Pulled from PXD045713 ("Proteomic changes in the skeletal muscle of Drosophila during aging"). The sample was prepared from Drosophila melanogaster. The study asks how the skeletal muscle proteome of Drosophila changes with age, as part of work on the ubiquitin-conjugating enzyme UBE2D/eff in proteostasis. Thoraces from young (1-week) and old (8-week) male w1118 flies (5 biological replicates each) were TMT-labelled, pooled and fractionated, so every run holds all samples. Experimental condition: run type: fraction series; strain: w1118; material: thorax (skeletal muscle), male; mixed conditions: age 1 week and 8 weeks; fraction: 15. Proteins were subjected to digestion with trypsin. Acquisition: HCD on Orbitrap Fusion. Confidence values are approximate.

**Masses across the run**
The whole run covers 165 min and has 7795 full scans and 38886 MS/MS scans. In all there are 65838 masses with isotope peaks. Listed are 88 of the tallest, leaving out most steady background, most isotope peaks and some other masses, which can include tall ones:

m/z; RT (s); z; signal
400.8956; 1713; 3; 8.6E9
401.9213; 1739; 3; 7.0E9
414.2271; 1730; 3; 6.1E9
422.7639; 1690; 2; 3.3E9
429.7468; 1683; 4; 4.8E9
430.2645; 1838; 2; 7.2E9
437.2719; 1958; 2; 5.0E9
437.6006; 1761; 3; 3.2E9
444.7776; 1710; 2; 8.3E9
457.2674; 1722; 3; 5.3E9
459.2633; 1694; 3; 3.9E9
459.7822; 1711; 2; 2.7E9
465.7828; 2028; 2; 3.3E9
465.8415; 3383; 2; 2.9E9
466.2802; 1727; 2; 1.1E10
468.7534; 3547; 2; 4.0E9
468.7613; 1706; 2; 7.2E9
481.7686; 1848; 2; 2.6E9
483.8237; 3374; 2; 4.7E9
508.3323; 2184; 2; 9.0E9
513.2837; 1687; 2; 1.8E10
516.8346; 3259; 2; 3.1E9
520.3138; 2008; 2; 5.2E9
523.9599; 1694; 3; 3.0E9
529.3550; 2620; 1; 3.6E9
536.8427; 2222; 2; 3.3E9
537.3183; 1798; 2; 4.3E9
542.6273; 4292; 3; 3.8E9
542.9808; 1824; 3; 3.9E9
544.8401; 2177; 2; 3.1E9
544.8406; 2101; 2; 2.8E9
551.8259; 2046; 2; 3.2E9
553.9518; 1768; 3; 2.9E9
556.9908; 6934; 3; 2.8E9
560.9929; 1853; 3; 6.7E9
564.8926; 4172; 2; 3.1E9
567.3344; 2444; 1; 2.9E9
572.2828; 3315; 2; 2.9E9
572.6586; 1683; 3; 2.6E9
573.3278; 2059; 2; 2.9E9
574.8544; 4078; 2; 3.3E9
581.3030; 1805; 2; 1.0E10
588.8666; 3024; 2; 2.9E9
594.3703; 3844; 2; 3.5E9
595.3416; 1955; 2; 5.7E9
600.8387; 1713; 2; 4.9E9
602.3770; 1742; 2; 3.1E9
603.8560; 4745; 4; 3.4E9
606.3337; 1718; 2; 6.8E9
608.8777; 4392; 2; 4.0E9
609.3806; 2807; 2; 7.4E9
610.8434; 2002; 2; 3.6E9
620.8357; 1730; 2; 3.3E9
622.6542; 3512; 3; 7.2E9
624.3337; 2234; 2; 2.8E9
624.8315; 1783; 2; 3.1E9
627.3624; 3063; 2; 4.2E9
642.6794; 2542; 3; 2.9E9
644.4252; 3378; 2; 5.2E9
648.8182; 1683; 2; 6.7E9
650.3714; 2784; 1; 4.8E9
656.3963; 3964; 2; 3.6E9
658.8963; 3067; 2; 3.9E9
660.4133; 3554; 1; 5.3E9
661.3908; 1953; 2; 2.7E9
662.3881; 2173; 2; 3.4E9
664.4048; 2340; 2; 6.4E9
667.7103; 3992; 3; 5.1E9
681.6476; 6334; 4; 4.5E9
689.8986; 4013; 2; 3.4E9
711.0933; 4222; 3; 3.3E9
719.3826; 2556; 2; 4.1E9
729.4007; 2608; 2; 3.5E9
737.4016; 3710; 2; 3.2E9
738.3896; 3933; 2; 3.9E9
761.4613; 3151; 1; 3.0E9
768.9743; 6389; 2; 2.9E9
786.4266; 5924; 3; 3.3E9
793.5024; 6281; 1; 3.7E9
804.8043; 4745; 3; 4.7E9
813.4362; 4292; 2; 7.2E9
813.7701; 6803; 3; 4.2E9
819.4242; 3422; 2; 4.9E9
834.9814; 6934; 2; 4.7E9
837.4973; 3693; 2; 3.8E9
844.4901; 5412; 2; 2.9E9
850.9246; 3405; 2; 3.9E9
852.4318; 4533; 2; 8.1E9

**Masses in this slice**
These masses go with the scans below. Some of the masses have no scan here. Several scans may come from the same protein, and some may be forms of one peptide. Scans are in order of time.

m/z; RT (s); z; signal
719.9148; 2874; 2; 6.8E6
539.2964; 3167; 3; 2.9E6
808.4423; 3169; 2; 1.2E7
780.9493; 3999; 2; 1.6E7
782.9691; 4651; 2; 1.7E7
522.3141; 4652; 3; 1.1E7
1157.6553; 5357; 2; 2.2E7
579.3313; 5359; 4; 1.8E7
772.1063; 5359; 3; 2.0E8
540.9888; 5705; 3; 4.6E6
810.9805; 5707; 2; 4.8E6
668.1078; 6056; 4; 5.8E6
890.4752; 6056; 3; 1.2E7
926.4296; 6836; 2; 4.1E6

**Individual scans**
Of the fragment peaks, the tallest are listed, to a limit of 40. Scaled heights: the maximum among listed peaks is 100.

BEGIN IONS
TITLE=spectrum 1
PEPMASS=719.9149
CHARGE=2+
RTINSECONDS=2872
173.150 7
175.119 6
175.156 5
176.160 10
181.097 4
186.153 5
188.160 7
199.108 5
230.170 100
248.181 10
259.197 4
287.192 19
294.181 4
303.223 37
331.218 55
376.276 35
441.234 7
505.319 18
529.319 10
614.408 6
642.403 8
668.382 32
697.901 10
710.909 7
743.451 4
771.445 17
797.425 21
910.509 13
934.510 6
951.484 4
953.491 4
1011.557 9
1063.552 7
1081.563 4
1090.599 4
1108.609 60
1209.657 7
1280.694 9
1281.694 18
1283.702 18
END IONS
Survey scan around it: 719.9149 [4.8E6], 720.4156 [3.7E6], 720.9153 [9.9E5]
Ranking:
1. [+229.1629]-TPTLEYEK[+229.1629] (99%)
Source protein: RE24967p (CG3520, Q8MQP1)
Fragment assignments:
- 376.276: y1
- 505.319: y2
- 668.382: y3
- 797.425: y4
- 910.509: y5
- 1011.557: y6
- 1108.609: y7
- 331.218: b1
- 529.319: b3
- 642.403: b4
- 771.445: b5
- 934.510: b6
- 1063.552: b7
- 1090.599: y7-18
- 303.223: a1
- 614.408: a4
- 743.451: a5
- 710.909: precursor-18(2+)
- 181.097: internal PT-18
- 199.108: internal PT
- 441.234: internal PTLE
- 230.170: intact tag

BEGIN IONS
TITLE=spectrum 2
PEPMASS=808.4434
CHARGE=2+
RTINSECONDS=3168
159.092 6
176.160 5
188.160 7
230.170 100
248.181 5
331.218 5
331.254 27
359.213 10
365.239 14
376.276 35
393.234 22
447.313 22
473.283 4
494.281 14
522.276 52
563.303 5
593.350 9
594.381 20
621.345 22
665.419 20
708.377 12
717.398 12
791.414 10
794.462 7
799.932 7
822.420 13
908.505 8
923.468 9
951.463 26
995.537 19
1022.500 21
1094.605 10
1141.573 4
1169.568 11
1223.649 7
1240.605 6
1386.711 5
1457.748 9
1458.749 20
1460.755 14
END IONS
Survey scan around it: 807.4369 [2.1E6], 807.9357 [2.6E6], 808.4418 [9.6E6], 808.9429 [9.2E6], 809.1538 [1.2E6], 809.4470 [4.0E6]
Ranking:
1. [+229.1629]-YEVSNEAFAK[+229.1629] (99%)
Source protein: GH26754p (Q4QPQ4)
Fragment assignments:
- 376.276: y1
- 447.313: y2
- 594.381: y3
- 665.419: y4
- 794.462: y5
- 908.505: y6
- 995.537: y7
- 1094.605: y8
- 1223.649: y9
- 393.234: b1
- 522.276: b2
- 621.345: b3
- 708.377: b4
- 822.420: b5
- 951.463: b6
- 1022.500: b7
- 1169.568: b8
- 1240.605: b9
- 365.239: a1
- 494.281: a2
- 593.350: a3
- 923.468: a6
- 1141.573: a8
- 799.932: precursor-17(2+)
- 230.170: intact tag

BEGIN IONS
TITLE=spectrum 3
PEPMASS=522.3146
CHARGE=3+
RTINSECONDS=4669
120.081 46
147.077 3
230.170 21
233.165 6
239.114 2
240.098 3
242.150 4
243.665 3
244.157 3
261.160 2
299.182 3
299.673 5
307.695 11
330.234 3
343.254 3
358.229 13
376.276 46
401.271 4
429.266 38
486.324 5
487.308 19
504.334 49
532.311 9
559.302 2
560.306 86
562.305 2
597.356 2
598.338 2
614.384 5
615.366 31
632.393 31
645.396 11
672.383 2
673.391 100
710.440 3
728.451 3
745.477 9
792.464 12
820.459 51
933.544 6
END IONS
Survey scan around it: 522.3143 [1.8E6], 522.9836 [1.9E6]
Ranking:
1. [+229.1629]-QAMLFLQQK[+229.1629] (99%)
Source protein: Endoribonuclease Arlr (Arlr, Q9VZ49)
Fragment assignments:
- 376.276: y1
- 504.334: y2
- 632.393: y3
- 745.477: y4
- 358.229: b1
- 429.266: b2
- 560.306: b3
- 673.391: b4
- 820.459: b5
- 933.544: b6
- 486.324: y2-18
- 487.308: y2-17
- 244.157: y2-17(2+)
- 614.384: y3-18
- 615.366: y3-17
- 728.451: y4-17
- 330.234: a1
- 401.271: a2
- 532.311: a3
- 645.396: a4
- 792.464: a5
- 233.165: internal LF-28
- 242.150: internal LQ
- 261.160: internal LF
- 120.081: immonium F
- 230.170: intact tag

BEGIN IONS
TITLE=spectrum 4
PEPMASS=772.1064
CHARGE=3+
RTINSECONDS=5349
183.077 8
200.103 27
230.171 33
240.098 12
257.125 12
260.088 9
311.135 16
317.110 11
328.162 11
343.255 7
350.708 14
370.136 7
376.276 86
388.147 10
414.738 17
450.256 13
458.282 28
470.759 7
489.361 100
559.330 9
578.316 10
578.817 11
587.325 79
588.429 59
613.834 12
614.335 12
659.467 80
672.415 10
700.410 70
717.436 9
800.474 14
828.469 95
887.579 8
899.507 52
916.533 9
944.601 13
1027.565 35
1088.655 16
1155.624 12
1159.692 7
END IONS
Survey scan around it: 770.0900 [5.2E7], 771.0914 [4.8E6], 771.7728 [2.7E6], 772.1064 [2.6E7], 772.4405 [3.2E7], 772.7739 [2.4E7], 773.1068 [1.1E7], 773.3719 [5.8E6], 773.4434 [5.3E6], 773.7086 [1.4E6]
Ranking:
1. [+229.1629]-LDELQAQQAGSGDIAVLK[+229.1629] (99%)
Source protein: ADP-ribose glycohydrolase OARD1 (Targ1, Q8IPU1)
Fragment assignments:
- 376.276: y1
- 489.361: y2
- 588.429: y3
- 659.467: y4
- 887.579: y6
- 944.601: y7
- 1088.655: y9
- 1159.692: y10
- 343.255: b1
- 458.282: b2
- 587.325: b3
- 700.410: b4
- 828.469: b5
- 899.507: b6
- 1027.565: b7
- 1155.624: b8
- 559.330: a3
- 672.415: a4
- 800.474: a5
- 200.103: internal QA
- 257.125: internal QQ
- 260.088: internal SGD
- 317.110: internal GSGD
- 328.162: internal QAQ
- 230.171: intact tag

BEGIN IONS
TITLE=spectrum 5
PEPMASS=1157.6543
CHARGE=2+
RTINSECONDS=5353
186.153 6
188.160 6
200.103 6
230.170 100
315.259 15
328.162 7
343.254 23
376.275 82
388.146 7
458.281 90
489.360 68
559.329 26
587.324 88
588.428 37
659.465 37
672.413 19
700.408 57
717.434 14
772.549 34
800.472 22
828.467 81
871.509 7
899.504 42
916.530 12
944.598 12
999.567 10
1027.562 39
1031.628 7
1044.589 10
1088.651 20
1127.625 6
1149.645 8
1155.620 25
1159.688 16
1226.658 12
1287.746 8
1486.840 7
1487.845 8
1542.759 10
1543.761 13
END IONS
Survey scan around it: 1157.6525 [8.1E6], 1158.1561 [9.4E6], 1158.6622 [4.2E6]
The same neutral mass as scan 4, in a different charge state and at about the same time. The peaks in common include scan 4's b8, y1, y2, y3, y4, y7, y9 and y10.
Ranking:
1. [+229.1629]-LDELQAQQAGSGDIAVLK[+229.1629] (99%)
Source protein: ADP-ribose glycohydrolase OARD1 (Targ1, Q8IPU1)
Fragment assignments:
- 376.275: y1
- 489.360: y2
- 588.428: y3
- 659.465: y4
- 772.549: y5
- 944.598: y7
- 1031.628: y8
- 1088.651: y9
- 1159.688: y10
- 1287.746: y11
- 1486.840: y13
- 343.254: b1
- 458.281: b2
- 587.324: b3
- 700.408: b4
- 828.467: b5
- 899.504: b6
- 1027.562: b7
- 1155.620: b8
- 1226.658: b9
- 1542.759: b13
- 315.259: a1
- 559.329: a3
- 672.413: a4
- 800.472: a5
- 871.509: a6
- 999.567: a7
- 1127.625: a8
- 200.103: internal QA
- 328.162: internal QAQ
- 230.170: intact tag
- 1487.845: y13 M+1
- 1543.761: b13 M+1

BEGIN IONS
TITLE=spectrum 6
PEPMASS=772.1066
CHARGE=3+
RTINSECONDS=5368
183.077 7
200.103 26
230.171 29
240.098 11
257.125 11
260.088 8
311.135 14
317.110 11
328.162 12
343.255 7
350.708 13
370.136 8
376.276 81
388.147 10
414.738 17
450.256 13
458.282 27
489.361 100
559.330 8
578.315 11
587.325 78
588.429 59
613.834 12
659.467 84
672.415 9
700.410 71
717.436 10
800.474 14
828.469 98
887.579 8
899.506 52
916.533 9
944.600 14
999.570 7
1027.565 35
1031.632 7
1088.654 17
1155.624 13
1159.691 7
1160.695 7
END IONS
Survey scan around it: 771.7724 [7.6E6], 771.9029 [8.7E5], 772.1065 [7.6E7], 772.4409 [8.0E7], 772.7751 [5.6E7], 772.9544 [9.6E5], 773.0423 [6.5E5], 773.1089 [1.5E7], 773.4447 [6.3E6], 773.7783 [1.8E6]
The same precursor as scan 4 and at about the same time. Shared peaks include that scan's y1, y2, y3, y4, y6, y7, y9 and y10.
Ranking:
1. [+229.1629]-LDELQAQQAGSGDIAVLK[+229.1629] (99%)
Source protein: ADP-ribose glycohydrolase OARD1 (Targ1, Q8IPU1)
Fragment assignments:
- 376.276: y1
- 489.361: y2
- 588.429: y3
- 659.467: y4
- 887.579: y6
- 944.600: y7
- 1031.632: y8
- 1088.654: y9
- 1159.691: y10
- 343.255: b1
- 458.282: b2
- 587.325: b3
- 700.410: b4
- 828.469: b5
- 899.506: b6
- 1027.565: b7
- 1155.624: b8
- 559.330: a3
- 672.415: a4
- 800.474: a5
- 999.570: a7
- 200.103: internal QA
- 257.125: internal QQ
- 260.088: internal SGD
- 317.110: internal GSGD
- 328.162: internal QAQ
- 230.171: intact tag
- 1160.695: y10 M+1

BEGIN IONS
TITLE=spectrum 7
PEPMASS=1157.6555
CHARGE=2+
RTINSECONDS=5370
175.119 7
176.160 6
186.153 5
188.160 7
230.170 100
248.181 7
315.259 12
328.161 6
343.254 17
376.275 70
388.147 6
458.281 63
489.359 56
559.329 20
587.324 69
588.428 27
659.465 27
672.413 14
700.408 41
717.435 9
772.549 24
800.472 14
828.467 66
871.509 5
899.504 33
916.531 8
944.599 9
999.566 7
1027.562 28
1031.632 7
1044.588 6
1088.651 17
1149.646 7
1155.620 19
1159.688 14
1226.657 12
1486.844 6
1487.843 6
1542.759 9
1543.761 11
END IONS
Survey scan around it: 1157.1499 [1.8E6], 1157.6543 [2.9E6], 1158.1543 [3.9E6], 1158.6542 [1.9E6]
Same neutral mass as scan 4, in a different charge state and at about the same time. Shared peaks include scan 4's b8, y1, y2, y3, y4, y7, y9 and y10.
Ranking:
1. [+229.1629]-LDELQAQQAGSGDIAVLK[+229.1629] (99%)
Source protein: ADP-ribose glycohydrolase OARD1 (Targ1, Q8IPU1)
Fragment assignments:
- 376.275: y1
- 489.359: y2
- 588.428: y3
- 659.465: y4
- 772.549: y5
- 944.599: y7
- 1031.632: y8
- 1088.651: y9
- 1159.688: y10
- 1486.844: y13
- 343.254: b1
- 458.281: b2
- 587.324: b3
- 700.408: b4
- 828.467: b5
- 899.504: b6
- 1027.562: b7
- 1155.620: b8
- 1226.657: b9
- 1542.759: b13
- 315.259: a1
- 559.329: a3
- 672.413: a4
- 800.472: a5
- 871.509: a6
- 999.566: a7
- 328.161: internal QAQ
- 230.170: intact tag
- 1487.843: y13 M+1
- 1543.761: b13 M+1

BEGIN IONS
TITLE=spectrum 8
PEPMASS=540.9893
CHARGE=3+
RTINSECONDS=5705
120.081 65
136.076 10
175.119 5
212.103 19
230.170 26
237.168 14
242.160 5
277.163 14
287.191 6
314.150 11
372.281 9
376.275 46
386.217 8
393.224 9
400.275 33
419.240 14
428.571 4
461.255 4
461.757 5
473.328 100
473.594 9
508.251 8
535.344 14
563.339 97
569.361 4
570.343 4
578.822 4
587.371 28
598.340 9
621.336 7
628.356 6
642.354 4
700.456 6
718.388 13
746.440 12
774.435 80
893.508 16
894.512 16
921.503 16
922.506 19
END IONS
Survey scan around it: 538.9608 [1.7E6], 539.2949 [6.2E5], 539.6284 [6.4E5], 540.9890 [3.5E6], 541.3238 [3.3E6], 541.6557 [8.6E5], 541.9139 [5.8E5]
Ranking:
1. [+229.1629]-GLYPNFLNPK[+229.1629] (99%)
Source protein: Mannosyl-oligosaccharide alpha-1,2-mannosidase IA (alpha-Man-Ia, P53624)
Fragment assignments:
- 376.275: y1
- 473.328: y2
- 237.168: y2(2+)
- 587.371: y3
- 700.456: y4
- 287.191: b1
- 400.275: b2
- 563.339: b3
- 774.435: b5
- 921.503: b6
- 569.361: y3-18
- 570.343: y3-17
- 372.281: a2
- 535.344: a3
- 746.440: a5
- 893.508: a6
- 212.103: internal PN
- 120.081: immonium F
- 136.076: immonium Y
- 230.170: intact tag
- 894.512: a6 M+1
- 922.506: b6 M+1

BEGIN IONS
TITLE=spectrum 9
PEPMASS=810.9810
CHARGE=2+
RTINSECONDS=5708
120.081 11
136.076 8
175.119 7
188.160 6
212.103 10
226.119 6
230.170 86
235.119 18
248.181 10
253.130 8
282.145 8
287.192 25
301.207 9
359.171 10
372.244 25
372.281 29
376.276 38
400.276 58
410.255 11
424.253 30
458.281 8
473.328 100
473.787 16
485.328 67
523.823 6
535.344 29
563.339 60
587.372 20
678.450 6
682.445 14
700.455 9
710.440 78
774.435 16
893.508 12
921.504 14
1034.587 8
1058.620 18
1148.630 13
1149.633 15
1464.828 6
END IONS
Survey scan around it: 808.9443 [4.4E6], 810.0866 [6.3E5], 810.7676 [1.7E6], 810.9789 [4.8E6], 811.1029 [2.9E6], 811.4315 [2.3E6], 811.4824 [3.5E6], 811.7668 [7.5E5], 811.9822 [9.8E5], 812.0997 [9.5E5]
Same neutral mass as scan 8, in a different charge state and at about the same time. Shared peaks include scan 8's b2, b3, b5, b6, y1, y2, y3 and y4.
Ranking:
1. [+229.1629]-GLYPNFLNPK[+229.1629] (99%)
Source protein: Mannosyl-oligosaccharide alpha-1,2-mannosidase IA (alpha-Man-Ia, P53624)
Fragment assignments:
- 376.276: y1
- 473.328: y2
- 587.372: y3
- 700.455: y4
- 1058.620: y7
- 287.192: b1
- 400.276: b2
- 563.339: b3
- 774.435: b5
- 921.504: b6
- 1034.587: b7
- 1148.630: b8
- 682.445: y4-18
- 372.281: a2
- 535.344: a3
- 893.508: a6
- 212.103: internal PN
- 359.171: internal PNF
- 120.081: immonium F
- 136.076: immonium Y
- 230.170: intact tag
- 1149.633: b8 M+1

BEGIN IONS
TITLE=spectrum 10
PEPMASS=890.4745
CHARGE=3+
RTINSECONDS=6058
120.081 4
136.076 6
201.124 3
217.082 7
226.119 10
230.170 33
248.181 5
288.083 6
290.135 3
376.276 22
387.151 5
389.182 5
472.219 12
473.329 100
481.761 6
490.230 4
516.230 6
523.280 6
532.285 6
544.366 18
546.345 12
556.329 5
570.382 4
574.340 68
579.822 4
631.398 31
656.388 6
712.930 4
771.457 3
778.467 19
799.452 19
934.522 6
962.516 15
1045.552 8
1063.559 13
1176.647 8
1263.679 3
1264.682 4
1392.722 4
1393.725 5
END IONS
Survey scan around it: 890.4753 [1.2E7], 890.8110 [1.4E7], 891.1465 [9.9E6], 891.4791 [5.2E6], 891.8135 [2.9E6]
Ranking:
1. [+42.0106]-SSK[+229.1629]PQYTLSEVDGDLFSAPK[+229.1629] (99%)
Source protein: ADP-ribose glycohydrolase OARD1 (Targ1, Q8IPU1)
Fragment assignments:
- 376.276: y1
- 473.329: y2
- 544.366: y3
- 631.398: y4
- 778.467: y5
- 217.082: b2
- 574.340: b3
- 799.452: b5
- 962.516: b6
- 481.761: b6(2+)
- 1063.559: b7
- 532.285: b7(2+)
- 1176.647: b8
- 1263.679: b9
- 1392.722: b10
- 556.329: b3-18
- 1045.552: b7-18
- 523.280: b7-18(2+)
- 579.822: b8-18(2+)
- 546.345: a3
- 771.457: a5
- 934.522: a6
- 201.124: internal LS
- 226.119: internal PQ
- 288.083: internal DGD
- 387.151: internal VDGD
- 389.182: internal PQY
- 490.230: internal PQYT
- 120.081: immonium F
- 136.076: immonium Y
- 230.170: intact tag
- 1264.682: b9 M+1
- 1393.725: b10 M+1

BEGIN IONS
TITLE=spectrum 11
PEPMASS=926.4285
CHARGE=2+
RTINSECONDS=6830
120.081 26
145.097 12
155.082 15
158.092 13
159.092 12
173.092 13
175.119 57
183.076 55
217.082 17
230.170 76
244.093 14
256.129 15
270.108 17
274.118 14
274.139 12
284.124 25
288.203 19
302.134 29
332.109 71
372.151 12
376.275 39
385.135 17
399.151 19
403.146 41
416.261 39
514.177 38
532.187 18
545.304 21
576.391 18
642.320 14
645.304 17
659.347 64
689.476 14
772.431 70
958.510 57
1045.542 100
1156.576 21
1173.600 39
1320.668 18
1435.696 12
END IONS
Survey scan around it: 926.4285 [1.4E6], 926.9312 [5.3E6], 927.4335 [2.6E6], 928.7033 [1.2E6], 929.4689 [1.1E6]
Ranking:
1. [+42.0106]-SATDDFQSWLNEQLR (99%)
Source protein: Coiled-coil domain-containing protein 43 (Dmel\CG9586, M9PD03)
Fragment assignments:
- 175.119: y1
- 288.203: y2
- 416.261: y3
- 545.304: y4
- 659.347: y5
- 772.431: y6
- 958.510: y7
- 1045.542: y8
- 1173.600: y9
- 1320.668: y10
- 1435.696: y11
- 302.134: b3
- 532.187: b5
- 158.092: y1-17
- 642.320: y5-17
- 1156.576: y9-17
- 183.076: b2-18
- 284.124: b3-18
- 399.151: b4-18
- 514.177: b5-18
- 173.092: a2
- 274.139: a3
- 217.082: internal TD
- 244.093: internal NE
- 274.118: internal SW
- 332.109: internal TDD
- 372.151: internal NEQ
- 403.146: internal ATDD
- 120.081: immonium F
- 159.092: immonium W

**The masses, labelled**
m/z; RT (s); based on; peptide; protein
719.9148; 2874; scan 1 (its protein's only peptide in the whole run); [+229.1629]-TPTLEYEK[+229.1629]; RE24967p (Q8MQP1) (rests on one peptide)
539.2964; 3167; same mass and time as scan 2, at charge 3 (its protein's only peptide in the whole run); [+229.1629]-YEVSNEAFAK[+229.1629]; GH26754p (Q4QPQ4) (rests on one peptide)
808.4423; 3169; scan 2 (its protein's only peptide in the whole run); [+229.1629]-YEVSNEAFAK[+229.1629]; GH26754p (Q4QPQ4) (rests on one peptide)
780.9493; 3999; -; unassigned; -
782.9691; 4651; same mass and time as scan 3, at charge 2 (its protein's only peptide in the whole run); [+229.1629]-QAMLFLQQK[+229.1629]; Arlr (rests on one peptide)
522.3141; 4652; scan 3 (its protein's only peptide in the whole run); [+229.1629]-QAMLFLQQK[+229.1629]; Arlr (rests on one peptide)
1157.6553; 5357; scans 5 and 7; [+229.1629]-LDELQAQQAGSGDIAVLK[+229.1629]; Targ1
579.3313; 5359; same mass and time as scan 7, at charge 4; [+229.1629]-LDELQAQQAGSGDIAVLK[+229.1629]; Targ1
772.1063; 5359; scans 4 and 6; [+229.1629]-LDELQAQQAGSGDIAVLK[+229.1629]; Targ1
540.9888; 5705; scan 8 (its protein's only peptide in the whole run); [+229.1629]-GLYPNFLNPK[+229.1629]; alpha-Man-Ia (rests on one peptide)
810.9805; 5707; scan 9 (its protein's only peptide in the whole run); [+229.1629]-GLYPNFLNPK[+229.1629]; alpha-Man-Ia (rests on one peptide)
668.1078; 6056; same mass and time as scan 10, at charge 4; [+42.0106]-SSK[+229.1629]PQYTLSEVDGDLFSAPK[+229.1629]; Targ1
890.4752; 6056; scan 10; [+42.0106]-SSK[+229.1629]PQYTLSEVDGDLFSAPK[+229.1629]; Targ1
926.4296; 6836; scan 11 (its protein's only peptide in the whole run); [+42.0106]-SATDDFQSWLNEQLR; Coiled-coil domain-containing protein 43 (M9PD03) (rests on one peptide)

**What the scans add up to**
- Scans 4, 5, 6, 7 and 10: 2 peptides of ADP-ribose glycohydrolase OARD1 (Targ1, Q8IPU1). These scans cover residues 22-41 and 70-87 of its 161 residues.